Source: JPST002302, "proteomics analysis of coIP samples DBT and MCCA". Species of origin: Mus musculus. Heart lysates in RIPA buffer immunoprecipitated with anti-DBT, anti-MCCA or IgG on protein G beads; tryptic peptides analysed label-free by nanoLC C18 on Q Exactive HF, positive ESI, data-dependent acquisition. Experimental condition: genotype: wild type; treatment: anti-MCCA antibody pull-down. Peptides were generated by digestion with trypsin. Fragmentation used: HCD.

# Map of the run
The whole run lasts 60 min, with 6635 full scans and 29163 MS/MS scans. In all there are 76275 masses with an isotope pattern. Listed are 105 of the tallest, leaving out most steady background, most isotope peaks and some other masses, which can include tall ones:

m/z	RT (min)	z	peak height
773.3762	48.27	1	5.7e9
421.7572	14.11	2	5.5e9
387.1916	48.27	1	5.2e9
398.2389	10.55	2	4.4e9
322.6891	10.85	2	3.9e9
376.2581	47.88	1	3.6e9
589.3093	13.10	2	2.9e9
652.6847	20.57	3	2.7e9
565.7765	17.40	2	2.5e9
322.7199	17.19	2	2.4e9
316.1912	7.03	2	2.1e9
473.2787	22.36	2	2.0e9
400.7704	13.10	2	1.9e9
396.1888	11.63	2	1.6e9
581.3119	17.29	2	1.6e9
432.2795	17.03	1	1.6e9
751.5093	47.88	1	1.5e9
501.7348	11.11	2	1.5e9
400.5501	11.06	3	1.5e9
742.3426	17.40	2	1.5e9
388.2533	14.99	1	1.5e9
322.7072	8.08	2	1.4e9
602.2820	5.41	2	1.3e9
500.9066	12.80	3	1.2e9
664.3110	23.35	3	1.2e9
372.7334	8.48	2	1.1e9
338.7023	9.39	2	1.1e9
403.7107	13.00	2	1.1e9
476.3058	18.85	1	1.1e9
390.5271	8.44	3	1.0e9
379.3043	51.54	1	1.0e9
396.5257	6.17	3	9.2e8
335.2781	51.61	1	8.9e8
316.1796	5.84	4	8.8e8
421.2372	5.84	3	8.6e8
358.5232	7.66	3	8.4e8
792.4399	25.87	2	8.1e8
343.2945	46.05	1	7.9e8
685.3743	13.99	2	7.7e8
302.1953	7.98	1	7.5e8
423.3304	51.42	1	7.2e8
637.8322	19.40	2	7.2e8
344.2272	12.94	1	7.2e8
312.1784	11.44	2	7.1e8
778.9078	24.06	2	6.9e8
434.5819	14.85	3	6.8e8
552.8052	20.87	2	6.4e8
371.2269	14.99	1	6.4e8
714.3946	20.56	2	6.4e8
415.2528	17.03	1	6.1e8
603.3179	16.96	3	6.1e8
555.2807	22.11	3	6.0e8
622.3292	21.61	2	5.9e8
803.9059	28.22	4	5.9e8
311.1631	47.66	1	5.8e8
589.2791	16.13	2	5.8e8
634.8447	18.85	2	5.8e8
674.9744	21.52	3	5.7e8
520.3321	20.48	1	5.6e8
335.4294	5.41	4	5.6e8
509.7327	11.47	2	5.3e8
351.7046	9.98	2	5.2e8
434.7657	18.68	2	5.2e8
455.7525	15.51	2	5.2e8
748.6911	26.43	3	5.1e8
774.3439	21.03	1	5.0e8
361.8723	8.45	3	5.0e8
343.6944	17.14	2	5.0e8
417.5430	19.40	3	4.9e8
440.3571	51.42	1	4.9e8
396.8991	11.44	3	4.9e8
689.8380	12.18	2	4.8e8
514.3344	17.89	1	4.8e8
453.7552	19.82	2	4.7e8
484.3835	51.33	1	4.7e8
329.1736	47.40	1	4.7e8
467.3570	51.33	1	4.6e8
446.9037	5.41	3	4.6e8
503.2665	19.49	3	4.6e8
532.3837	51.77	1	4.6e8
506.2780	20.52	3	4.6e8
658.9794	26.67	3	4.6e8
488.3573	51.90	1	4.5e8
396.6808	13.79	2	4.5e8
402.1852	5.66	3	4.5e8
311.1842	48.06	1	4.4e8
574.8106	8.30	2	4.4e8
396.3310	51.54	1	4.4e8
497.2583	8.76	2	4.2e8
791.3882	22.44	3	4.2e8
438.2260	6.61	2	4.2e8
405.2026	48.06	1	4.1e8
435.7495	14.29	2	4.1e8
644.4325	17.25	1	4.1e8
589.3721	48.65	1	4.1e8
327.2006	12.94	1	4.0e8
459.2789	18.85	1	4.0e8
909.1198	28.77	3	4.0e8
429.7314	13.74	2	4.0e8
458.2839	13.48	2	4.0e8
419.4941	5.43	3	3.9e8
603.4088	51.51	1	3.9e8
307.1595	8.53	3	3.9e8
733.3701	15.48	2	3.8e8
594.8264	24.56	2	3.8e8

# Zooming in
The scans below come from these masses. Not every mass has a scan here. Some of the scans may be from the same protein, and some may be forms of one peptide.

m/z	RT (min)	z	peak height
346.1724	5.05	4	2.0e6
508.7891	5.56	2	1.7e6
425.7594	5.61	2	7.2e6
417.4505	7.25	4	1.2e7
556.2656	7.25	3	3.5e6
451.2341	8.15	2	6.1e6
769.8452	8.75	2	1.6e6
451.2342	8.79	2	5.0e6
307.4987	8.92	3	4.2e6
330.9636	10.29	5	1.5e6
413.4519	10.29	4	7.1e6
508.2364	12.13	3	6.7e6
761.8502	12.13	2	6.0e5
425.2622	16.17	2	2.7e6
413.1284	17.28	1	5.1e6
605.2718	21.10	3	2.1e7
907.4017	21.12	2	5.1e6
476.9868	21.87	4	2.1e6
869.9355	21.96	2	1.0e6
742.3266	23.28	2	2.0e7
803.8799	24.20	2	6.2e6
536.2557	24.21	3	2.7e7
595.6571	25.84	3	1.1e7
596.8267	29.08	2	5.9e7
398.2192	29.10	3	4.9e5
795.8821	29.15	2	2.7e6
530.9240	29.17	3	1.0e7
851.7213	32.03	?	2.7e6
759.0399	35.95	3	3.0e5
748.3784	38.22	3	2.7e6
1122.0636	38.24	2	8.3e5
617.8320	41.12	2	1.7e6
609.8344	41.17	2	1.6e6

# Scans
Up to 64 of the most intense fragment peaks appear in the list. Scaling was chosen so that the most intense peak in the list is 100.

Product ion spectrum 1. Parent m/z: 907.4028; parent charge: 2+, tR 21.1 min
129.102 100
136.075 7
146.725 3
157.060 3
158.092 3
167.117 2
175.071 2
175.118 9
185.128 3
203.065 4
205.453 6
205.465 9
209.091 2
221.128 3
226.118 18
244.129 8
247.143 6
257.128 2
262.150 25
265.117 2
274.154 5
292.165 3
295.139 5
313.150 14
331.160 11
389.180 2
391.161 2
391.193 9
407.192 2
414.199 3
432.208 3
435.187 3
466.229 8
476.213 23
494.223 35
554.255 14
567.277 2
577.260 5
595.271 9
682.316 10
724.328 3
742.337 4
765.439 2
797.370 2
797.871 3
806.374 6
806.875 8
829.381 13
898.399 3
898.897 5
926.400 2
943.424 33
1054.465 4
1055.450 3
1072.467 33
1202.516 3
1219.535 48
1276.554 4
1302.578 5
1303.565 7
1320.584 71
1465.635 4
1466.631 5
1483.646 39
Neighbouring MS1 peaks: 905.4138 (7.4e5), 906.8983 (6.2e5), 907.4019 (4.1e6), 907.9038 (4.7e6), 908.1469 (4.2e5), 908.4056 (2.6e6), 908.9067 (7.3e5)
Peak labels:
* 175.118 = y1 +R
* 262.150 = y2 +S
* 391.193 = y3 +E
* 554.255 = y4 +Y
* 682.316 = y5 +Q
* 829.381 = y6 +F
* 943.424 = y7 +N
* 1072.467 = y8 +E
* 1219.535 = y9 +F
* 1320.584 = y10 +T
* 1483.646 = y11 +Y
* 806.374 = y12++ +K
* 203.065 = b2 +SD
* 331.160 = b3 +K
* 494.223 = b4 +Y
* 595.271 = b5 +T
* 742.337 = b6 +F
* 158.092 = y1-NH3
* 926.400 = y7-NH3
* 1054.465 = y8-H2O
* 1055.450 = y8-NH3
* 1202.516 = y9-NH3
* 1302.578 = y10-H2O
* 1303.565 = y10-NH3
* 1465.635 = y11-H2O
* 1466.631 = y11-NH3
* 797.370 = y12-H2O++
* 313.150 = b3-H2O
* 476.213 = b4-H2O
* 577.260 = b5-H2O
* 724.328 = b6-H2O
* 175.071 = a2
* 466.229 = a4
* 567.277 = a5
* 898.399 = prec-H2O++
* 898.897 = prec-NH3++
* 244.129 = internal-DK
* 265.117 = internal-YT
* 292.165 = internal-KY
* 391.161 = internal-FEN
* 407.192 = internal-DKY
* 136.075 = imm. Y
* 797.871 = y12-H2O++ 13C
* 806.875 = y12++ 13C
Peptide matches:
1. SDKYTFENFQYESR | 0.99
Source protein: Myozenin-2 (Myoz2, Q9JJW5)

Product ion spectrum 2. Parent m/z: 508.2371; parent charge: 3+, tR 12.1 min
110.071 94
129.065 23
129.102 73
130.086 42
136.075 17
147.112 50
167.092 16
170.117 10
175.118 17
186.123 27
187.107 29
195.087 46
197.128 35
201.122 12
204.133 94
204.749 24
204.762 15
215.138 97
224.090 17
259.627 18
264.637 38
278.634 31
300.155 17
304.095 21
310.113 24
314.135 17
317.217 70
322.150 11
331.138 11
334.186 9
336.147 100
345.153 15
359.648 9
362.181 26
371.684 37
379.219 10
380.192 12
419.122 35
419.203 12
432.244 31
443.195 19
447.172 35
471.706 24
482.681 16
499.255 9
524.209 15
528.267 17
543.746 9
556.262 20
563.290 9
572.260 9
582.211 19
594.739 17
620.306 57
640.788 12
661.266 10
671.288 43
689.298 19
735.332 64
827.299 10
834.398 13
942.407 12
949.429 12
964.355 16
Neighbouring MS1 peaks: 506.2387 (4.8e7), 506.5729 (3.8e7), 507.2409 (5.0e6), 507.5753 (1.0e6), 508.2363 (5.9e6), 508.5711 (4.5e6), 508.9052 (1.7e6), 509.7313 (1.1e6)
Peak labels:
* 147.112 = y1 +K
* 204.133 = y2 +G
* 317.217 = y3 +L
* 432.244 = y4 +D
* 563.290 = y5 +M
* 620.306 = y6 +G
* 735.332 = y7 +D
* 834.398 = y8 +V
* 949.429 = y9 +D
* 543.746 = y10++ +H
* 572.260 = y11++ +G
* 640.788 = y12++ +H
* 380.192 = b3 +EIH
* 689.298 = b6 +GHD
* 345.153 = b6++
* 129.102 = y1-H2O
* 130.086 = y1-NH3
* 186.123 = y2-H2O
* 187.107 = y2-NH3
* 362.181 = b3-H2O
* 419.203 = b4-H2O
* 556.262 = b5-H2O
* 278.634 = b5-H2O++
* 671.288 = b6-H2O
* 336.147 = b6-H2O++
* 443.195 = b8-H2O++
* 942.407 = b9-H2O
* 471.706 = b9-H2O++
* 594.739 = b11-H2O++
* 215.138 = a2
* 167.092 = internal-HG-CO
* 195.087 = internal-HG
* 304.095 = internal-DGM
* 310.113 = internal-GHD
* 419.122 = internal-DGMD
* 447.172 = internal-HGHD
* 110.071 = imm. H
Peptide matches:
1. EIHGHDVDGMDLGK | 0.99
Source protein: Myozenin-2 (Myoz2, Q9JJW5)

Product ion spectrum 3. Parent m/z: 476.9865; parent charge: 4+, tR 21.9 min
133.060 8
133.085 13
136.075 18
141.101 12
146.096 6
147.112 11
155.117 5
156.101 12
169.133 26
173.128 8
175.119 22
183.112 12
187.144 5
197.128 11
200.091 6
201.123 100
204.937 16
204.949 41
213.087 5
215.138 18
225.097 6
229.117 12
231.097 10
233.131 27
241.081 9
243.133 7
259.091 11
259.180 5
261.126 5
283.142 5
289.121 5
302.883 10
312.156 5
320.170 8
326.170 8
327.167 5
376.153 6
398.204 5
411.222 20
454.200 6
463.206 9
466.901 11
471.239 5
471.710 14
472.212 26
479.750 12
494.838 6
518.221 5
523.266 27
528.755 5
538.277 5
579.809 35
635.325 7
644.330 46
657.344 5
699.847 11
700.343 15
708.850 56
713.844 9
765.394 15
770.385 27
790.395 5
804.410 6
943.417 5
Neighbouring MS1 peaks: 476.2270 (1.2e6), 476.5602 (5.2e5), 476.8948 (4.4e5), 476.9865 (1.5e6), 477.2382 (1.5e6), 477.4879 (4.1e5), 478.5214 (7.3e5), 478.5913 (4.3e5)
Peak labels:
* 175.119 = y1 +R
* 411.222 = y7++
* 479.750 = y8++ +H
* 320.170 = y8+++
* 523.266 = y9++ +S
* 579.809 = y10++ +L
* 644.330 = y11++ +E
* 708.850 = y12++ +E
* 765.394 = y13++ +I
* 229.117 = b2 +DI
* 376.153 = b3 +M[+15.9949]
* 657.344 = y6-NH3
* 804.410 = y7-NH3
* 471.239 = y8-NH3++
* 635.325 = y11-H2O++
* 699.847 = y12-H2O++
* 700.343 = y12-NH3++
* 312.156 = b3-CH4SO
* 201.123 = a2
* 215.138 = internal-IE-CO
* 225.097 = internal-SH
* 231.097 = internal-EE-CO
* 233.131 = internal-IM[+15.9949]-CO
* 241.081 = internal-EE-H2O
* 243.133 = internal-IE
* 259.091 = internal-EE
* 261.126 = internal-IM[+15.9949]
Peptide matches:
1. DIM[+15.9949]IEELSHFSNR[+14.0157]GAR | 0.80
Source protein: Myozenin-2 (Myoz2, Q9JJW5), if the peptide is right

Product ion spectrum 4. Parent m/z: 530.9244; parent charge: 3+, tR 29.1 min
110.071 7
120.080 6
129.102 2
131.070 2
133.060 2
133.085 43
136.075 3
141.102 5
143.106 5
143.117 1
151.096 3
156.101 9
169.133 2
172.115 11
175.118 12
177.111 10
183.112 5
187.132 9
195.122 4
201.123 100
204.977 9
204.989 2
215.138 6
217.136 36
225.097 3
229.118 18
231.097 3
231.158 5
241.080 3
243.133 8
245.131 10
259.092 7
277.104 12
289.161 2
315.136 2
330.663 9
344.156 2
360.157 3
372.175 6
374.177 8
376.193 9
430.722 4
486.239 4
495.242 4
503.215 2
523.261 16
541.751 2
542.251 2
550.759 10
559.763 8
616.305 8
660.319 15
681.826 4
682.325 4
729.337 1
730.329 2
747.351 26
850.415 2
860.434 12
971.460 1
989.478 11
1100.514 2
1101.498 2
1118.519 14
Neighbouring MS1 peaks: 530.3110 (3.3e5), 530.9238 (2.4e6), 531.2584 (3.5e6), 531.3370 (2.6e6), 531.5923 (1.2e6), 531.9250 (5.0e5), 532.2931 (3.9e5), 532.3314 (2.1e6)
Peak labels:
* 175.118 = y1 +R
* 289.161 = y2 +N
* 376.193 = y3 +S
* 523.261 = y4 +F
* 660.319 = y5 +H
* 330.663 = y5++
* 747.351 = y6 +S
* 374.177 = y6++
* 860.434 = y7 +L
* 430.722 = y7++
* 989.478 = y8 +E
* 495.242 = y8++
* 1118.519 = y9 +E
* 559.763 = y9++
* 616.305 = y10++ +I
* 681.826 = y11++ +M
* 229.118 = b2 +DI
* 360.157 = b3 +M
* 729.337 = y6-H2O
* 730.329 = y6-NH3
* 971.460 = y8-H2O
* 486.239 = y8-H2O++
* 1100.514 = y9-H2O
* 1101.498 = y9-NH3
* 550.759 = y9-H2O++
* 201.123 = a2
* 215.138 = internal-IE-CO
* 217.136 = internal-IM-CO
* 225.097 = internal-SH
* 231.097 = internal-EE-CO
* 241.080 = internal-EE-H2O
* 243.133 = internal-IE
* 245.131 = internal-IM
* 259.092 = internal-EE
* 372.175 = internal-IEE
* 503.215 = internal-MIEE
* 110.071 = imm. H
* 120.080 = imm. F
* 682.325 = y11++ 13C
Peptide matches:
1. DIMIEELSHFSNR | 0.99
Source protein: Myozenin-2 (Myoz2, Q9JJW5)

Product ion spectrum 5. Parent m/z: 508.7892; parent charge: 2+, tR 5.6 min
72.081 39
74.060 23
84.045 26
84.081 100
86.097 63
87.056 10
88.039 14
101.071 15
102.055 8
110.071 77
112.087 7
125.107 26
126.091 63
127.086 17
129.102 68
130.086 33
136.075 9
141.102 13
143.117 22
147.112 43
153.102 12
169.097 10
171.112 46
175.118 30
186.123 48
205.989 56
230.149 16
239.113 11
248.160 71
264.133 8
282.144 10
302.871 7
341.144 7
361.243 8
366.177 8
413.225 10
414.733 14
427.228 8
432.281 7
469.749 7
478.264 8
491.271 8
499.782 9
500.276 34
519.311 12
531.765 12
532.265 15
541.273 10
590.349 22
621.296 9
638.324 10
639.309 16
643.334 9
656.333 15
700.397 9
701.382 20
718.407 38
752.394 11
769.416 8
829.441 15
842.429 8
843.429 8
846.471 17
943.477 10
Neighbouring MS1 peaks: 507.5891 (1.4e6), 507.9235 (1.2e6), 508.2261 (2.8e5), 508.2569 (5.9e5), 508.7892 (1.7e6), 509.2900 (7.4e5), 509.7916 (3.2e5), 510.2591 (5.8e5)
Peak labels:
* 147.112 = y1 +K
* 248.160 = y2 +T
* 361.243 = y3 +I
* 432.281 = y4 +A
* 519.311 = y5 +S
* 590.349 = y6 +A
* 718.407 = y7 +Q
* 846.471 = y8 +Q
* 171.112 = b1 +[+42.0106]-K
* 427.228 = b3 +QQ
* 656.333 = b6 +ASA
* 769.416 = b7 +I
* 129.102 = y1-H2O
* 130.086 = y1-NH3
* 230.149 = y2-H2O
* 700.397 = y7-H2O
* 701.382 = y7-NH3
* 829.441 = y8-NH3
* 414.733 = y8-H2O++
* 282.144 = b2-NH3
* 638.324 = b6-H2O
* 639.309 = b6-NH3
* 752.394 = b7-NH3
* 143.117 = a1
* 499.782 = prec-H2O++
* 500.276 = prec-NH3++
* 74.060 = imm. T
* 84.045 = imm. Q-NH3
* 84.081 = imm. K-NH3
* 86.097 = imm. L/I
* 101.071 = imm. Q
Peptide matches:
1. [+42.0106]-KQQASAITK | 0.90
Source protein: Myozenin-2 (Myoz2, Q9JJW5)

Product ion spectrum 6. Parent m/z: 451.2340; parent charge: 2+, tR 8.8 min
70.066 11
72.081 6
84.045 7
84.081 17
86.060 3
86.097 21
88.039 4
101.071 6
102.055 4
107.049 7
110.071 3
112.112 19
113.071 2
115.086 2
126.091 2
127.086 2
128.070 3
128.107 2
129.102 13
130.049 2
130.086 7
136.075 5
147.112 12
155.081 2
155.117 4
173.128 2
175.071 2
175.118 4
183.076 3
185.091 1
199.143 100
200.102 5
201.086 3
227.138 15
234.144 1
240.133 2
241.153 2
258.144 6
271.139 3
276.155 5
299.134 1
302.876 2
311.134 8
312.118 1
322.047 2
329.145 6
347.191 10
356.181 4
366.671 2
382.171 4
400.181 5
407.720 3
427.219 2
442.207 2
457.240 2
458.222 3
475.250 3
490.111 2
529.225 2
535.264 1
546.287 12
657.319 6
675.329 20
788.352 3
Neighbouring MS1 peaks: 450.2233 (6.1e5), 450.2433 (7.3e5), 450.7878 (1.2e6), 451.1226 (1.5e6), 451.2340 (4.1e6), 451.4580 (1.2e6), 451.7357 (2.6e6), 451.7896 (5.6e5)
Peak labels:
* 147.112 = y1 +K
* 276.155 = y2 +E
* 347.191 = y3 +A
* 258.144 = b2 +EK
* 458.222 = b4 +EA
* 129.102 = y1-H2O
* 130.086 = y1-NH3
* 427.219 = y4-NH3
* 240.133 = b2-H2O
* 102.055 = a1
* 70.066 = imm. P
* 84.045 = imm. E-H2O
* 84.081 = imm. K-NH3
Peptide matches:
1. EKEAPAEK | 0.90
Source protein: Protein kinase C binding protein 1 (Zmynd8, Q80Y82)

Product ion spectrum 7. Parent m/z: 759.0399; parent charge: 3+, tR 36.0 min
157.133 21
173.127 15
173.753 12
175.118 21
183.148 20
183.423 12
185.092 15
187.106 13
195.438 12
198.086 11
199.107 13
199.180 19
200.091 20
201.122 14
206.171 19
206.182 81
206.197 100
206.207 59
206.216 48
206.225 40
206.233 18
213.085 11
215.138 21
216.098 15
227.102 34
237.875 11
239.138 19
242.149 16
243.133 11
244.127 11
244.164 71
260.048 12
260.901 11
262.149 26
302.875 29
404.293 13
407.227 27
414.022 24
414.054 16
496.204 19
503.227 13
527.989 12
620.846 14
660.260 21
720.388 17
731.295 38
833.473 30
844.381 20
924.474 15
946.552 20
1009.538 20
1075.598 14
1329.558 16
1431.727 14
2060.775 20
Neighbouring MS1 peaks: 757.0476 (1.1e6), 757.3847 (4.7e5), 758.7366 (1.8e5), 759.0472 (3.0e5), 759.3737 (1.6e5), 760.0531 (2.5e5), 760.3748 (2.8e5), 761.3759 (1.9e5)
Peak labels:
* 244.164 = y2 +PK
* 407.227 = y3 +Y
* 720.388 = y6 +EAL
* 833.473 = y7 +L
* 946.552 = y8 +L
* 1075.598 = y9 +E
* 1431.727 = y13
* 185.092 = b2 +SP
* 660.260 = b5 +W[+31.9898]EQ
* 731.295 = b6 +A
* 844.381 = b7 +I
* 1329.558 = b12
* 242.149 = internal-AIG
Peptide matches:
1. SPW[+31.9898]EQAIGSDPELLEALYPK | 0.85
Source protein: Myozenin-2 (Myoz2, Q9JJW5)

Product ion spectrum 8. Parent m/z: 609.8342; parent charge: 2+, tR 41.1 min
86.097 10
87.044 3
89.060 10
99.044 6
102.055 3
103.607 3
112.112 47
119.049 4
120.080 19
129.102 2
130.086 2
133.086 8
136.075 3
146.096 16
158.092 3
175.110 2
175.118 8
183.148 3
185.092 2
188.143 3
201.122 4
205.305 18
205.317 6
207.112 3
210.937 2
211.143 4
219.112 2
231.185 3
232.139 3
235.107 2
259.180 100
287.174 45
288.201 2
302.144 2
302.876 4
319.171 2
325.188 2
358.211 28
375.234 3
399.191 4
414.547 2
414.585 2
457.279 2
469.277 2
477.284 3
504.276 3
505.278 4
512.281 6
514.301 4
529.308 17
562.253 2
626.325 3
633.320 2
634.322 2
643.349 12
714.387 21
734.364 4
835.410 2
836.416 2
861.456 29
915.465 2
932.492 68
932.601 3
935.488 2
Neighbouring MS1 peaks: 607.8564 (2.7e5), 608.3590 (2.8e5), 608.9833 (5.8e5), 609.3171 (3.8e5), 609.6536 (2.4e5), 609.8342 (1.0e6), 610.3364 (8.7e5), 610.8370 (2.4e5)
Peak labels:
* 175.118 = y1 +R
* 232.139 = y2 +G
* 319.171 = y3 +S
* 529.308 = y5 +PL
* 643.349 = y6 +N
* 714.387 = y7 +A
* 861.456 = y8 +F
* 932.492 = y9 +A
* 287.174 = b2 +[+26.0157]-FL
* 358.211 = b3 +A
* 505.278 = b4 +F
* 158.092 = y1-NH3
* 302.144 = y3-NH3
* 512.281 = y5-NH3
* 626.325 = y6-NH3
* 915.465 = y9-NH3
* 146.096 = a1
* 259.180 = a2
* 477.284 = a4
* 183.148 = internal-PL-CO
* 201.122 = internal-LS
* 211.143 = internal-PL
* 219.112 = internal-AF
* 325.188 = internal-NPL
* 86.097 = imm. L/I
* 120.080 = imm. F
Peptide matches:
1. [+26.0157]-FLAFANPLSGR | 0.75
Source protein: Myozenin-2 (Myoz2, Q9JJW5), if the peptide is right

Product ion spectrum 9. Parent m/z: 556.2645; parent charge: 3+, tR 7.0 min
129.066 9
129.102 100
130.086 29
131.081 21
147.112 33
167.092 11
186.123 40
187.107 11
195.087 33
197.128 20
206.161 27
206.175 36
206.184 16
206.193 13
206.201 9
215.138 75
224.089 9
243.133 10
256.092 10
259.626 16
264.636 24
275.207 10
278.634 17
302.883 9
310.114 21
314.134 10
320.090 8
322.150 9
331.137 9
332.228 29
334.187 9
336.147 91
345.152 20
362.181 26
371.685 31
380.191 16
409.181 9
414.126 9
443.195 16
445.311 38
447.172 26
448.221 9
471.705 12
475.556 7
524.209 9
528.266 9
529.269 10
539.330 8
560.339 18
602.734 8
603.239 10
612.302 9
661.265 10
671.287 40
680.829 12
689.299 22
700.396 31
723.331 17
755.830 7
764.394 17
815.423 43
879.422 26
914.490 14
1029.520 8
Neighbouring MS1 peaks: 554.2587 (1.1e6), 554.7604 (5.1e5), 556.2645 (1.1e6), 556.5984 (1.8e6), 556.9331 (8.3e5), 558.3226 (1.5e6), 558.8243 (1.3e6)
Relative to scan 2, the neutral mass is about 144.08 Da heavier. Shared peaks include that scan's b3, b6, b6++ and y1. Shifted by that mass: scan 2's y6 to 764.394 (y7 here), y7 to 879.422 (y8 here).
Peak labels:
* 147.112 = y1 +K
* 275.207 = y2 +K
* 332.228 = y3 +G
* 445.311 = y4 +L
* 560.339 = y5 +D
* 764.394 = y7 +GM[+15.9949]
* 879.422 = y8 +D
* 475.556 = y13+++
* 243.133 = b2 +EI
* 380.191 = b3 +H
* 689.299 = b6 +GHD
* 345.152 = b6++
* 129.102 = y1-H2O
* 130.086 = y1-NH3
* 700.396 = y7-CH4SO
* 815.423 = y8-CH4SO
* 914.490 = y9-CH4SO
* 1029.520 = y10-CH4SO
* 362.181 = b3-H2O
* 278.634 = b5-H2O++
* 671.287 = b6-H2O
* 336.147 = b6-H2O++
* 443.195 = b8-H2O++
* 471.705 = b9-H2O++
* 602.734 = b11-H2O++
* 215.138 = a2
* 167.092 = internal-HG-CO
* 186.123 = internal-GK
* 195.087 = internal-HG
* 310.114 = internal-GHD
* 320.090 = internal-DGM[+15.9949]
* 409.181 = internal-GHDV
* 447.172 = internal-HGHD
* 603.239 = b11-H2O++ 13C
Peptide matches:
1. EIHGHDVDGM[+15.9949]DLGKK | 0.99
Source protein: Myozenin-2 (Myoz2, Q9JJW5)

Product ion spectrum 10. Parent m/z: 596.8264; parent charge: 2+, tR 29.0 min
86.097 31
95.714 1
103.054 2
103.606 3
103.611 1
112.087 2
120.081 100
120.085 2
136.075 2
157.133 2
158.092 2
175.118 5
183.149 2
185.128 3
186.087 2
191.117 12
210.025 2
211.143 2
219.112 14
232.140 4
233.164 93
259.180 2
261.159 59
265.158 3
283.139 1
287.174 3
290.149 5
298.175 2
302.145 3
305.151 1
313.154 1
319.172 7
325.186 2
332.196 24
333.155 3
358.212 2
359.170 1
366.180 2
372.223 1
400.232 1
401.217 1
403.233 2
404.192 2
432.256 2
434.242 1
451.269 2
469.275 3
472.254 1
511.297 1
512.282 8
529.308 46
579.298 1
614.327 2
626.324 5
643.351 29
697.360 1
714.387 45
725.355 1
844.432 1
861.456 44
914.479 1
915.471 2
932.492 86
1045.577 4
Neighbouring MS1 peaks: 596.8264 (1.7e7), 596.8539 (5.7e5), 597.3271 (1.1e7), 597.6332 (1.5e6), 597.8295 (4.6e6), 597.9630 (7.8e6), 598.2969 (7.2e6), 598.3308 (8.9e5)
Peak labels:
* 175.118 = y1 +R
* 232.140 = y2 +G
* 319.172 = y3 +S
* 432.256 = y4 +L
* 529.308 = y5 +P
* 265.158 = y5++
* 643.351 = y6 +N
* 714.387 = y7 +A
* 861.456 = y8 +F
* 932.492 = y9 +A
* 1045.577 = y10 +L
* 261.159 = b2 +FL
* 332.196 = b3 +A
* 158.092 = y1-NH3
* 302.145 = y3-NH3
* 511.297 = y5-H2O
* 512.282 = y5-NH3
* 626.324 = y6-NH3
* 697.360 = y7-NH3
* 844.432 = y8-NH3
* 914.479 = y9-H2O
* 915.471 = y9-NH3
* 233.164 = a2
* 157.133 = internal-LA-CO
* 183.149 = internal-PL-CO
* 185.128 = internal-LA
* 186.087 = internal-AN
* 191.117 = internal-AF-CO
* 211.143 = internal-PL
* 219.112 = internal-AF
* 283.139 = internal-ANP
* 290.149 = internal-AFA
* 298.175 = internal-PLS
* 325.186 = internal-NPL
* 333.155 = internal-FAN
* 403.233 = internal-LAFA
* 404.192 = internal-AFAN
* 86.097 = imm. L/I
* 112.087 = imm. R-NH3
* 120.081 = imm. F
Peptide matches:
1. FLAFANPLSGR | 0.99
Source protein: Myozenin-2 (Myoz2, Q9JJW5)

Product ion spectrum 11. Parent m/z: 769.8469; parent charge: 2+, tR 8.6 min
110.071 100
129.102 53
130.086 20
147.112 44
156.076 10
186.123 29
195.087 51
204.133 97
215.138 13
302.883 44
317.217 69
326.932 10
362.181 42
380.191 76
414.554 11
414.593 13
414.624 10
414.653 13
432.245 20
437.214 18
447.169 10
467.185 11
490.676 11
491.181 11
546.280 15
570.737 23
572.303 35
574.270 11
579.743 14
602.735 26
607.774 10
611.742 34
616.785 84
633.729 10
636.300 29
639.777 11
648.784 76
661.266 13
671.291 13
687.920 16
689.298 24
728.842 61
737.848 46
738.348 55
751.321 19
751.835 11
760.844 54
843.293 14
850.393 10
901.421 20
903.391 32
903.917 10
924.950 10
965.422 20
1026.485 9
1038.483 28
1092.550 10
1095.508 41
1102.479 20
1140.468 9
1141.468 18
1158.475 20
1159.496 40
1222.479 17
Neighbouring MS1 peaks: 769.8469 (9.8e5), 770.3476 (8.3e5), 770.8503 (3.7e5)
Against scan 2, the neutral mass is about 15.99 Da heavier. The peaks in common include that scan's b3, b6, y1, y2, y3 and y4. Shifted by that mass, divided by the ion's charge: that scan's y6 to 636.300, y7 to 751.321, y8 to 850.393, y9 to 965.422, y12++ to 648.784.
Peak labels:
* 147.112 = y1 +K
* 204.133 = y2 +G
* 317.217 = y3 +L
* 432.245 = y4 +D
* 636.300 = y6 +GM[+15.9949]
* 751.321 = y7 +D
* 850.393 = y8 +V
* 965.422 = y9 +D
* 1102.479 = y10 +H
* 1159.496 = y11 +G
* 648.784 = y12++ +H
* 380.191 = b3 +EIH
* 437.214 = b4 +G
* 574.270 = b5 +H
* 689.298 = b6 +D
* 903.391 = b8 +VD
* 1222.479 = b11 +GM[+15.9949]D
* 611.742 = b11++
* 129.102 = y1-H2O
* 130.086 = y1-NH3
* 186.123 = y2-H2O
* 572.303 = y6-CH4SO
* 901.421 = y9-CH4SO
* 1038.483 = y10-CH4SO
* 1095.508 = y11-CH4SO
* 616.785 = y12-CH4SO++
* 639.777 = y12-H2O++
* 362.181 = b3-H2O
* 671.291 = b6-H2O
* 1158.475 = b11-CH4SO
* 602.735 = b11-H2O++
* 215.138 = a2
* 546.280 = a5
* 737.848 = prec-CH4SO++
* 760.844 = prec-H2O++
* 195.087 = internal-HG
* 447.169 = internal-HGHD
* 467.185 = internal-HDVD
* 110.071 = imm. H
* 738.348 = prec-CH4SO++ 13C
Peptide matches:
1. EIHGHDVDGM[+15.9949]DLGK | 0.99
Source protein: Myozenin-2 (Myoz2, Q9JJW5)

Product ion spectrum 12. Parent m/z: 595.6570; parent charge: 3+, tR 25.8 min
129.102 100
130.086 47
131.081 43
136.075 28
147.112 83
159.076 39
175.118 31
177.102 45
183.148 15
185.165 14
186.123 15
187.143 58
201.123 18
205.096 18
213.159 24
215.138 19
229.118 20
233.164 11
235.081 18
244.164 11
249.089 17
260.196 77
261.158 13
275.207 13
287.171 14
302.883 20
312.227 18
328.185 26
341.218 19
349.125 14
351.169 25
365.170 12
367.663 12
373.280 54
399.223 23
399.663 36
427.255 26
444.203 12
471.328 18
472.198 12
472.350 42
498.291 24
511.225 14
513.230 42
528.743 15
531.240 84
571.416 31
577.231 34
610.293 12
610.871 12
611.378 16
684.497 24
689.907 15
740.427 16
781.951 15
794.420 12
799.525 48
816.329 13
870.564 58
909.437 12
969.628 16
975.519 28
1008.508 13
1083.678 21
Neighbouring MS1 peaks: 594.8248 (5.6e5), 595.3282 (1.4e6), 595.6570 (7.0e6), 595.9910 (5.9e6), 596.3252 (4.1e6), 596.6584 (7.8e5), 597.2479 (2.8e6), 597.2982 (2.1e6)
Peak labels:
* 147.112 = y1 +K
* 260.196 = y2 +L
* 373.280 = y3 +I
* 187.143 = y3++
* 472.350 = y4 +V
* 571.416 = y5 +V
* 684.497 = y6 +L
* 799.525 = y7 +D
* 870.564 = y8 +A
* 969.628 = y9 +V
* 1083.678 = y10 +N
* 610.871 = y11++ +H
* 689.907 = y13++ +TG
* 740.427 = y14++ +T
* 159.076 = b2 +GT
* 816.329 = b8
* 129.102 = y1-H2O
* 130.086 = y1-NH3
* 399.663 = b8-H2O++
* 131.081 = a2
* 185.165 = internal-LV-CO
* 201.123 = internal-DL-CO
* 213.159 = internal-LV
* 229.118 = internal-DL
* 249.089 = internal-TM[+15.9949]
* 312.227 = internal-LVV
* 328.185 = internal-DLV
* 399.223 = internal-VADL
* 427.255 = internal-DLVV
* 611.378 = y11++ 13C
Peptide matches:
1. GTM[+15.9949]TTGHNVADLVVILK | 0.99
Source protein: Interleukin enhancer-binding factor 2 (Ilf2, Q9CXY6)

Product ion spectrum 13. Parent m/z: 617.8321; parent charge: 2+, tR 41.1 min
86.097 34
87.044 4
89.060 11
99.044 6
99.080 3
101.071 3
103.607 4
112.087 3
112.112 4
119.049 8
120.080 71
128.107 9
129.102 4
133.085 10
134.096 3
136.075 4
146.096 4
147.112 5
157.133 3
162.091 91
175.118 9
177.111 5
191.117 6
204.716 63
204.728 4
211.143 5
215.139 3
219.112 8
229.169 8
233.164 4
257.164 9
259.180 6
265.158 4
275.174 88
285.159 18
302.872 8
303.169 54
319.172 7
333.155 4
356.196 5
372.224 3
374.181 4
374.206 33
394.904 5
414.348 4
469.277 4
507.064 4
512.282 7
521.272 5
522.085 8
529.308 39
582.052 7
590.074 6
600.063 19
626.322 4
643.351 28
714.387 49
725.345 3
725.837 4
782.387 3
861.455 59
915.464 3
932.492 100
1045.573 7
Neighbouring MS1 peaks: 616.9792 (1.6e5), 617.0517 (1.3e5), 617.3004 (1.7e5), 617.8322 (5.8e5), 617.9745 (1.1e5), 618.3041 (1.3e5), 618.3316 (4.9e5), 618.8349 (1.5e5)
Relative to scan 10, this peptide measures about 42.01 Da heavier. The peaks in common include scan 10's y3, y5, y5++, y6, y7, y8, y9 and y10. Moved by the same mass: scan 10's b2 to 303.169, b3 to 374.206.
Peak labels:
* 175.118 = y1 +R
* 319.172 = y3 +SG
* 529.308 = y5 +PL
* 265.158 = y5++
* 643.351 = y6 +N
* 714.387 = y7 +A
* 861.455 = y8 +F
* 932.492 = y9 +A
* 1045.573 = y10 +L
* 303.169 = b2 +[+42.0106]-FL
* 374.206 = b3 +A
* 521.272 = b4 +F
* 512.282 = y5-NH3
* 626.322 = y6-NH3
* 915.464 = y9-NH3
* 285.159 = b2-H2O
* 356.196 = b3-H2O
* 162.091 = a1
* 275.174 = a2
* 191.117 = internal-AF-CO
* 211.143 = internal-PL
* 219.112 = internal-AF
* 333.155 = internal-FAN
* 86.097 = imm. L/I
* 112.087 = imm. R-NH3
* 120.080 = imm. F
Peptide matches:
1. [+42.0106]-FLAFANPLSGR | 0.80
Source protein: Myozenin-2 (Myoz2, Q9JJW5), if the peptide is right

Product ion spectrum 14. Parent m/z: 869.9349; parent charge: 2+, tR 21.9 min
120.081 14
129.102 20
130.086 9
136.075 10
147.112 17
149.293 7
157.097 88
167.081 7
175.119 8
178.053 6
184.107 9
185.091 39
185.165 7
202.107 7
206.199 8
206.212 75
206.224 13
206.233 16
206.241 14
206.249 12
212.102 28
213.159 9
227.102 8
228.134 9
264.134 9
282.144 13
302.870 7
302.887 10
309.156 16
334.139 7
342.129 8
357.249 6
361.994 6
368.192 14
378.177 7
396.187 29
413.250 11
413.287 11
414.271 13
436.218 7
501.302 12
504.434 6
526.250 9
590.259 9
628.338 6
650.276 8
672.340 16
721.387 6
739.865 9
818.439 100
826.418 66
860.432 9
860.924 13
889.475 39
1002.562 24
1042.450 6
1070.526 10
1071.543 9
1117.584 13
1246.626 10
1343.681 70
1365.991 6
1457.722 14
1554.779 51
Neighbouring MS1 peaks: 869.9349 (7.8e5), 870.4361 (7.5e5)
Peak labels:
* 147.112 = y1 +K
* 357.249 = y3 +PL
* 414.271 = y4 +G
* 501.302 = y5 +S
* 721.387 = y7 +GY
* 818.439 = y8 +P
* 889.475 = y9 +A
* 1002.562 = y10 +I
* 1117.584 = y11 +N[+0.9840]
* 1246.626 = y12 +E
* 1343.681 = y13 +P
* 672.340 = y13++
* 1457.722 = y14 +N
* 1554.779 = y15 +P
* 826.418 = y16++ +P
* 185.091 = b2 +SP
* 282.144 = b3 +P
* 396.187 = b4 +N
* 129.102 = y1-H2O
* 130.086 = y1-NH3
* 167.081 = b2-H2O
* 264.134 = b3-H2O
* 378.177 = b4-H2O
* 157.097 = a2
* 368.192 = a4
* 860.924 = prec-H2O++
* 184.107 = internal-PN-CO
* 212.102 = internal-PN
* 227.102 = internal-PE
* 309.156 = internal-PPN
* 342.129 = internal-PEN[+0.9840]
* 526.250 = internal-PEN[+0.9840]IA
* 650.276 = internal-PPNPEN[+0.9840]
* 136.075 = imm. Y
Peptide matches:
1. SPPNPEN[+0.9840]IAPGYSGPLK | 0.99
Source protein: Myozenin-2 (Myoz2, Q9JJW5)

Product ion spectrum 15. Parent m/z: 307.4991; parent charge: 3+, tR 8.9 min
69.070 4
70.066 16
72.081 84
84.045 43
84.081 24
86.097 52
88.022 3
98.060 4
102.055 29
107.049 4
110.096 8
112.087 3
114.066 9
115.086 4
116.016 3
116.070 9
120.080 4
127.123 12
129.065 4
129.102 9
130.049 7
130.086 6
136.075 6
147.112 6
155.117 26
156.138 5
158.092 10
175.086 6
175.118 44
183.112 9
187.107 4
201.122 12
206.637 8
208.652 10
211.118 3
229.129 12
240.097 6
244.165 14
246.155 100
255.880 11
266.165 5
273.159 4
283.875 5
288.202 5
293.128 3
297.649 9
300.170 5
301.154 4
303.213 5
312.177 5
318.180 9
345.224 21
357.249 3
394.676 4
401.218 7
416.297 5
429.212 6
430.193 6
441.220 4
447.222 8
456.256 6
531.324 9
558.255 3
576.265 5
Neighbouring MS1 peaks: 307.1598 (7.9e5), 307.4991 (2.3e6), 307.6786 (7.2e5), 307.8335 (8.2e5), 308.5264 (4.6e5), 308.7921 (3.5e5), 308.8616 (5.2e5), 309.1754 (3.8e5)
Peak labels:
* 175.118 = y1 +R
* 345.224 = y3 +AV
* 447.222 = b4
* 576.265 = b5 +E
* 158.092 = y1-NH3
* 456.256 = y4-H2O
* 429.212 = b4-H2O
* 558.255 = b5-H2O
* 102.055 = a1
* 201.122 = a2
* 318.180 = internal-VFA
* 72.081 = imm. V
* 84.045 = imm. E-H2O
* 112.087 = imm. R-NH3
* 120.080 = imm. F
Peptide matches:
1. EVFAEAVR | 0.65
2. EVFAEVAR | 0.25
These differ by one swap of neighbours.
Source protein: Rho-related GTP-binding protein RhoG (Rhog, P84096), if the peptide is right

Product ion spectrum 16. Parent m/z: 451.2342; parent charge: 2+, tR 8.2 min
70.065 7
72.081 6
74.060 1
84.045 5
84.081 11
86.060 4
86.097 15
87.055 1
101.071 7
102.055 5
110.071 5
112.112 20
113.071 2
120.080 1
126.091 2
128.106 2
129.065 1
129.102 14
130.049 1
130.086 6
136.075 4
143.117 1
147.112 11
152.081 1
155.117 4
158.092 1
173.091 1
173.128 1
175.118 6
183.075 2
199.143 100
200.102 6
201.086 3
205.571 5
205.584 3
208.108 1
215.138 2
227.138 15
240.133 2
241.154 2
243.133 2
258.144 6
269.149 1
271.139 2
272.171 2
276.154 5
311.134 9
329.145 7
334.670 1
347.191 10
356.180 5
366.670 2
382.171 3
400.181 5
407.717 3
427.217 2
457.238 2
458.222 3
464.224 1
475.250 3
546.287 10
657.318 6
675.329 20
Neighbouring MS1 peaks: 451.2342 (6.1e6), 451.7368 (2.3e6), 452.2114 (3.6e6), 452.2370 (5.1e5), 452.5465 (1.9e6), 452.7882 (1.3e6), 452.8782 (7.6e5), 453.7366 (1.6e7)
Same precursor as scan 6. Recurring here: scan 6's b2, b4, y1, y2 and y3.
Peak labels:
* 147.112 = y1 +K
* 276.154 = y2 +E
* 347.191 = y3 +A
* 258.144 = b2 +EK
* 458.222 = b4 +EA
* 129.102 = y1-H2O
* 130.086 = y1-NH3
* 427.217 = y4-NH3
* 240.133 = b2-H2O
* 102.055 = a1
* 70.065 = imm. P
* 84.045 = imm. E-H2O
* 84.081 = imm. K-NH3
Peptide matches:
1. EKEAPAEK | 0.90
Source protein: Protein kinase C binding protein 1 (Zmynd8, Q80Y82)

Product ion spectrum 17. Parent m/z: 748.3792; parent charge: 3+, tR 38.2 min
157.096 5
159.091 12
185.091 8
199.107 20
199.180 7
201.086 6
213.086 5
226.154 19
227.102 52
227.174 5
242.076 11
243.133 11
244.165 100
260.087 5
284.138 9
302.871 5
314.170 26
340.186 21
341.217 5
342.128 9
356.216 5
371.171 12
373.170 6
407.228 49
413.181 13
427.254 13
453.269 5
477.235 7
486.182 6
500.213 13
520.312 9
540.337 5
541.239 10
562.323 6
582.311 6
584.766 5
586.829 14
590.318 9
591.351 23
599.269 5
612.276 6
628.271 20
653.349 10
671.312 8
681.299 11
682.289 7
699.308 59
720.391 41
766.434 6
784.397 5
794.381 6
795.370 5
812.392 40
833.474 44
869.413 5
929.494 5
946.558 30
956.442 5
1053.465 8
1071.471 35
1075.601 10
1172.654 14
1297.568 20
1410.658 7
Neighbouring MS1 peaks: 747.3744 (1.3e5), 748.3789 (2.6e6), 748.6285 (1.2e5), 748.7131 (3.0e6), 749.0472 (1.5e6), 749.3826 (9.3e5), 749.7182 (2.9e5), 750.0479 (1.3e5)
Relative to scan 7, the neutral mass is about 31.98 Da lighter. The peaks in common include that scan's b2, y2, y3, y6, y7, y8 and y9. Shifted by that mass: that scan's b5 to 628.271, b6 to 699.308, b7 to 812.392, b12 to 1297.568.
Peak labels:
* 244.165 = y2 +PK
* 407.228 = y3 +Y
* 520.312 = y4 +L
* 591.351 = y5 +A
* 720.391 = y6 +E
* 833.474 = y7 +L
* 946.558 = y8 +L
* 1075.601 = y9 +E
* 1172.654 = y10 +P
* 586.829 = y10++
* 185.091 = b2 +SP
* 371.171 = b3 +W
* 500.213 = b4 +E
* 628.271 = b5 +Q
* 699.308 = b6 +A
* 812.392 = b7 +I
* 869.413 = b8 +G
* 956.442 = b9 +S
* 1071.471 = b10 +D
* 1297.568 = b12 +PE
* 1410.658 = b13 +L
* 226.154 = y2-H2O
* 681.299 = b6-H2O
* 794.381 = b7-H2O
* 795.370 = b7-NH3
* 1053.465 = b10-H2O
* 157.096 = a2
* 671.312 = a6
* 784.397 = a7
* 199.107 = internal-PE-CO
* 199.180 = internal-LL-CO
* 201.086 = internal-EA
* 213.086 = internal-DP
* 227.102 = internal-PE
* 227.174 = internal-LL
* 242.076 = internal-GSD-H2O
* 243.133 = internal-EL
* 260.087 = internal-GSD
* 284.138 = internal-PW
* 314.170 = internal-LEA
* 340.186 = internal-PEL
* 342.128 = internal-DPE
* 356.216 = internal-ELL
* 373.170 = internal-IGSD
* 413.181 = internal-PWE
* 427.254 = internal-LLEA
* 453.269 = internal-PELL
* 477.235 = internal-EALY
* 541.239 = internal-PWEQ
* 582.311 = internal-PELLE
* 612.276 = internal-PWEQA
* 653.349 = internal-PELLEA
* 159.091 = imm. W
Peptide matches:
1. SPWEQAIGSDPELLEALYPK | 0.99
Source protein: Myozenin-2 (Myoz2, Q9JJW5)

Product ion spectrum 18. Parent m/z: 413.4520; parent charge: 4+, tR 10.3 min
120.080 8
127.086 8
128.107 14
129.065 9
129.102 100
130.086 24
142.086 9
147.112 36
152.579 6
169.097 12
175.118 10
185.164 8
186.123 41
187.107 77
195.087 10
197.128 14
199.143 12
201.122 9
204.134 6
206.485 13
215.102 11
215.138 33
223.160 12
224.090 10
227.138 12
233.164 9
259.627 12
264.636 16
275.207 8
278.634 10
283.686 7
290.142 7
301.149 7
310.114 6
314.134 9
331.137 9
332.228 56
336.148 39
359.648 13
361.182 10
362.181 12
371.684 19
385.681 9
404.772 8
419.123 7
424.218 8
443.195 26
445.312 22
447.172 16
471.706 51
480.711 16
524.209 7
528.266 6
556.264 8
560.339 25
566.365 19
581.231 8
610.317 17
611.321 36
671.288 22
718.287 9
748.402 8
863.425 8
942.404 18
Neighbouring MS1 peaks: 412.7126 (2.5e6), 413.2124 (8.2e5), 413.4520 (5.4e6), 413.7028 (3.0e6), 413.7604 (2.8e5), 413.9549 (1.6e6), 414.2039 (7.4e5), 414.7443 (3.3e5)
Relative to scan 9, the neutral mass is about 15.99 Da lighter. Shared peaks include that scan's y1, y2, y3, y4 and y5. Moved by the same mass: scan 9's y7 to 748.402, y8 to 863.425.
Peak labels:
* 147.112 = y1 +K
* 275.207 = y2 +K
* 332.228 = y3 +G
* 445.312 = y4 +L
* 223.160 = y4++
* 560.339 = y5 +D
* 748.402 = y7 +GM
* 863.425 = y8 +D
* 480.711 = b9++
* 129.102 = y1-H2O
* 130.086 = y1-NH3
* 362.181 = b3-H2O
* 556.264 = b5-H2O
* 278.634 = b5-H2O++
* 671.288 = b6-H2O
* 336.148 = b6-H2O++
* 385.681 = b7-H2O++
* 443.195 = b8-H2O++
* 942.404 = b9-H2O
* 471.706 = b9-H2O++
* 215.138 = a2
* 186.123 = internal-GK
* 187.107 = internal-DV-CO
* 195.087 = internal-HG
* 215.102 = internal-DV
* 310.114 = internal-GHD
* 419.123 = internal-DGMD
* 447.172 = internal-HGHD
Peptide matches:
1. EIHGHDVDGMDLGKK | 0.99
Source protein: Myozenin-2 (Myoz2, Q9JJW5)

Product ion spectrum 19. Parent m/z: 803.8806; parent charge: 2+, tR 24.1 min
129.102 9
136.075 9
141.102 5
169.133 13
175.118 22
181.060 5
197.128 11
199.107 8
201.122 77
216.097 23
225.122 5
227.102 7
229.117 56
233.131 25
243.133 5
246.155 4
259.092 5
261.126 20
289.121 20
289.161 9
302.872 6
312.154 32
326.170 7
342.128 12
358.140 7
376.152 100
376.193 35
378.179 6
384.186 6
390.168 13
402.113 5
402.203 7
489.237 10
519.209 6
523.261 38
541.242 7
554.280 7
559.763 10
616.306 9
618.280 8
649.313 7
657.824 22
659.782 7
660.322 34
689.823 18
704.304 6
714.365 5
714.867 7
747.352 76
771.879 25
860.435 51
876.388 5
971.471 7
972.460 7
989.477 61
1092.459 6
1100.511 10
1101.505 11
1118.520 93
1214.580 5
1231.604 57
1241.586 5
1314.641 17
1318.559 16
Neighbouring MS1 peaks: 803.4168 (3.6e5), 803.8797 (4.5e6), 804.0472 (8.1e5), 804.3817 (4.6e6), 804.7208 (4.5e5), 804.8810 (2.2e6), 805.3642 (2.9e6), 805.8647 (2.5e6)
Relative to scan 4, this peptide measures about 16.00 Da heavier. The peaks in common include scan 4's y4, y5, y6, y7, y8, y9, y9++ and y10++. Moved by the same mass, divided by the ion's charge: scan 4's b3 to 376.152, y11++ to 689.823.
Peak labels:
* 175.118 = y1 +R
* 289.161 = y2 +N
* 376.193 = y3 +S
* 523.261 = y4 +F
* 660.322 = y5 +H
* 747.352 = y6 +S
* 860.435 = y7 +L
* 989.477 = y8 +E
* 1118.520 = y9 +E
* 559.763 = y9++
* 1231.604 = y10 +I
* 616.306 = y10++
* 689.823 = y11++ +M[+15.9949]
* 229.117 = b2 +DI
* 376.152 = b3 +M[+15.9949]
* 489.237 = b4 +I
* 618.280 = b5 +E
* 971.471 = y8-H2O
* 972.460 = y8-NH3
* 1100.511 = y9-H2O
* 1214.580 = y10-NH3
* 1314.641 = y11-CH4SO
* 657.824 = y11-CH4SO++
* 312.154 = b3-CH4SO
* 358.140 = b3-H2O
* 554.280 = b5-CH4SO
* 201.122 = a2
* 771.879 = prec-CH4SO++
* 225.122 = internal-IE-H2O
* 233.131 = internal-IM[+15.9949]-CO
* 243.133 = internal-IE
* 259.092 = internal-EE
* 261.126 = internal-IM[+15.9949]
* 390.168 = internal-M[+15.9949]IE
* 519.209 = internal-M[+15.9949]IEE
Peptide matches:
1. DIM[+15.9949]IEELSHFSNR | 0.99
Source protein: Myozenin-2 (Myoz2, Q9JJW5)

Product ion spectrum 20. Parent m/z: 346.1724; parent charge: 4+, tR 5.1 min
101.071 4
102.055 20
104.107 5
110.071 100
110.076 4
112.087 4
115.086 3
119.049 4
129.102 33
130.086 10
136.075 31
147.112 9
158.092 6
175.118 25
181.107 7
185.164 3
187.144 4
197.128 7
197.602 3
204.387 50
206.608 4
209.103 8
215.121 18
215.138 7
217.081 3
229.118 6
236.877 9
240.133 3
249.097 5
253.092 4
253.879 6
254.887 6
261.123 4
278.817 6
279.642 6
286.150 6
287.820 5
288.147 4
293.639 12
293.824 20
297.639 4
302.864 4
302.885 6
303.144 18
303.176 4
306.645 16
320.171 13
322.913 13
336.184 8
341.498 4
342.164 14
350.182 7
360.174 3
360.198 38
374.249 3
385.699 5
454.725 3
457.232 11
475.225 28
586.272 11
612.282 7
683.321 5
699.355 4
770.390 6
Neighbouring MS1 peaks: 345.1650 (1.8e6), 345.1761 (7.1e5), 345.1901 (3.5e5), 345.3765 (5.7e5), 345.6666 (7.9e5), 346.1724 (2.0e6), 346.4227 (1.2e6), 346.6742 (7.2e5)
Peak labels:
* 175.118 = y1 +R
* 303.176 = y2 +Q
* 360.198 = y3 +G
* 475.225 = y4 +D
* 612.282 = y5 +H
* 306.645 = y5++
* 683.321 = y6 +A
* 342.164 = y6++
* 320.171 = b2 +YR
* 457.232 = b3 +H
* 229.118 = b3++
* 586.272 = b4 +E
* 293.639 = b4++
* 699.355 = b5 +I
* 350.182 = b5++
* 770.390 = b6 +A
* 385.699 = b6++
* 341.498 = b8+++ +HD
* 158.092 = y1-NH3
* 286.150 = y2-NH3
* 297.639 = y5-H2O++
* 303.144 = b2-NH3
* 181.107 = internal-AH-CO
* 209.103 = internal-AH
* 253.092 = internal-HD
* 101.071 = imm. Q
* 102.055 = imm. E
* 110.071 = imm. H
* 112.087 = imm. R-NH3
* 136.075 = imm. Y
Peptide matches:
1. YRHEIAHDGQR | 0.99
Source protein: Kelch domain-containing protein 10 (Klhdc10, Q6PAR0)

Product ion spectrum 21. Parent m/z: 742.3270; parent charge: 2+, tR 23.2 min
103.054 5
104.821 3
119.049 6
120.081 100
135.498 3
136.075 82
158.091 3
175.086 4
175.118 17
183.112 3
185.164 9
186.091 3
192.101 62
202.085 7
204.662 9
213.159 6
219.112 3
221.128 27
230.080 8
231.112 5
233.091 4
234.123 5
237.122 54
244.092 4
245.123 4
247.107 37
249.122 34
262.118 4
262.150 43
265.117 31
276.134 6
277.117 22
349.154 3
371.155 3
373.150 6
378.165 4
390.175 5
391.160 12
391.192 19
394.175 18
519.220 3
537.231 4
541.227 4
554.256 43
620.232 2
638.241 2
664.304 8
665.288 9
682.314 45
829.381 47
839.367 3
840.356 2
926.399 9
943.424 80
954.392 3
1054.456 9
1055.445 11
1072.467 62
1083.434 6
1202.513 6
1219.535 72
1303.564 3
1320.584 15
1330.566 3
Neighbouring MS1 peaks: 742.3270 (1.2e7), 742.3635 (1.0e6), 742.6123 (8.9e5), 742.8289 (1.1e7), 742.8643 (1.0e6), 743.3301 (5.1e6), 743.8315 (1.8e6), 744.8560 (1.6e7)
Against scan 1, this peptide measures about 330.15 Da lighter. The peaks in common include that scan's y3, y4, y5, y6, y7, y8, y9 and y10. Shifted by that mass: scan 1's b5 to 265.117 (b2 here).
Peak labels:
* 175.118 = y1 +R
* 262.150 = y2 +S
* 391.192 = y3 +E
* 554.256 = y4 +Y
* 682.314 = y5 +Q
* 829.381 = y6 +F
* 943.424 = y7 +N
* 1072.467 = y8 +E
* 1219.535 = y9 +F
* 1320.584 = y10 +T
* 265.117 = b2 +YT
* 541.227 = b4 +FE
* 158.091 = y1-NH3
* 245.123 = y2-NH3
* 537.231 = y4-NH3
* 664.304 = y5-H2O
* 665.288 = y5-NH3
* 926.399 = y7-NH3
* 1054.456 = y8-H2O
* 1055.445 = y8-NH3
* 1202.513 = y9-NH3
* 1303.564 = y10-NH3
* 247.107 = b2-H2O
* 394.175 = b3-H2O
* 638.241 = b5-NH3
* 237.122 = a2
* 221.128 = internal-TF-CO
* 231.112 = internal-TF-H2O
* 234.123 = internal-NF-CO
* 244.092 = internal-EN
* 249.122 = internal-TF
* 262.118 = internal-NF
* 276.134 = internal-FQ
* 277.117 = internal-FE
* 373.150 = internal-FEN-H2O
* 378.165 = internal-TFE
* 390.175 = internal-NFQ
* 391.160 = internal-FEN
* 519.220 = internal-ENFQ
* 120.081 = imm. F
* 136.075 = imm. Y
Peptide matches:
1. YTFENFQYESR | 0.99
Source protein: Myozenin-2 (Myoz2, Q9JJW5)

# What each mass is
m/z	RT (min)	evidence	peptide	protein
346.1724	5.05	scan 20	YRHEIAHDGQR	Klhdc10
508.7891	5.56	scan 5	[+42.0106]-KQQASAITK	Myoz2
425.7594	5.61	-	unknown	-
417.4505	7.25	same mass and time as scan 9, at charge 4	EIHGHDVDGM[+15.9949]DLGKK	Myoz2
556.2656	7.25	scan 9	EIHGHDVDGM[+15.9949]DLGKK	Myoz2
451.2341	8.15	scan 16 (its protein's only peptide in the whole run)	EKEAPAEK	Zmynd8 (rests on one peptide)
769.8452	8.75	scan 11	EIHGHDVDGM[+15.9949]DLGK	Myoz2
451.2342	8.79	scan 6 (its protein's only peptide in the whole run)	EKEAPAEK	Zmynd8 (rests on one peptide)
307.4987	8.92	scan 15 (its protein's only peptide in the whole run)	EVFAEAVR (uncertain)	Rhog, if the peptide is right (rests on one peptide)
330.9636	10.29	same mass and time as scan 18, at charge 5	EIHGHDVDGMDLGKK	Myoz2
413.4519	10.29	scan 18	EIHGHDVDGMDLGKK	Myoz2
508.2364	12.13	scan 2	EIHGHDVDGMDLGK	Myoz2
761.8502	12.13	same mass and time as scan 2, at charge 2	EIHGHDVDGMDLGK	Myoz2
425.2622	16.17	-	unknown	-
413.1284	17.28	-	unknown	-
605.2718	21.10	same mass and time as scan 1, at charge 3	SDKYTFENFQYESR	Myoz2
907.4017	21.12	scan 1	SDKYTFENFQYESR	Myoz2
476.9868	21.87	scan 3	DIM[+15.9949]IEELSHFSNR[+14.0157]GAR (uncertain)	Myoz2, if the peptide is right
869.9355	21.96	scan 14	SPPNPEN[+0.9840]IAPGYSGPLK	Myoz2
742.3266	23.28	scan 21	YTFENFQYESR	Myoz2
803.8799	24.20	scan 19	DIM[+15.9949]IEELSHFSNR	Myoz2
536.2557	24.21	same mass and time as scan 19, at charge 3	DIM[+15.9949]IEELSHFSNR	Myoz2
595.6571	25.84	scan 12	GTM[+15.9949]TTGHNVADLVVILK	Ilf2
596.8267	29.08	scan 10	FLAFANPLSGR	Myoz2
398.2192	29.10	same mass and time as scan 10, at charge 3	FLAFANPLSGR	Myoz2
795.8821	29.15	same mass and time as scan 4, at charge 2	DIMIEELSHFSNR	Myoz2
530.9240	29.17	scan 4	DIMIEELSHFSNR	Myoz2
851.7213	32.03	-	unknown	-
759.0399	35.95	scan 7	SPW[+31.9898]EQAIGSDPELLEALYPK	Myoz2
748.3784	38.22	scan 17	SPWEQAIGSDPELLEALYPK	Myoz2
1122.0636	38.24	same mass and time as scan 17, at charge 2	SPWEQAIGSDPELLEALYPK	Myoz2
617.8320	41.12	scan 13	[+42.0106]-FLAFANPLSGR (uncertain)	Myoz2, if the peptide is right
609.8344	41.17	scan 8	[+26.0157]-FLAFANPLSGR (uncertain)	Myoz2, if the peptide is right

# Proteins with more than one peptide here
- Scans 1, 2, 4, 5, 7, 9, 10, 11, 14, 17, 18, 19 and 21: 9 peptides of Myozenin-2 (Myoz2, Q9JJW5). These scans cover residues 12-35, 41-53, 65-78, 116-132, 150-169 and 219-229 of its 264 residues. Scans 3, 8 and 13 may belong here too.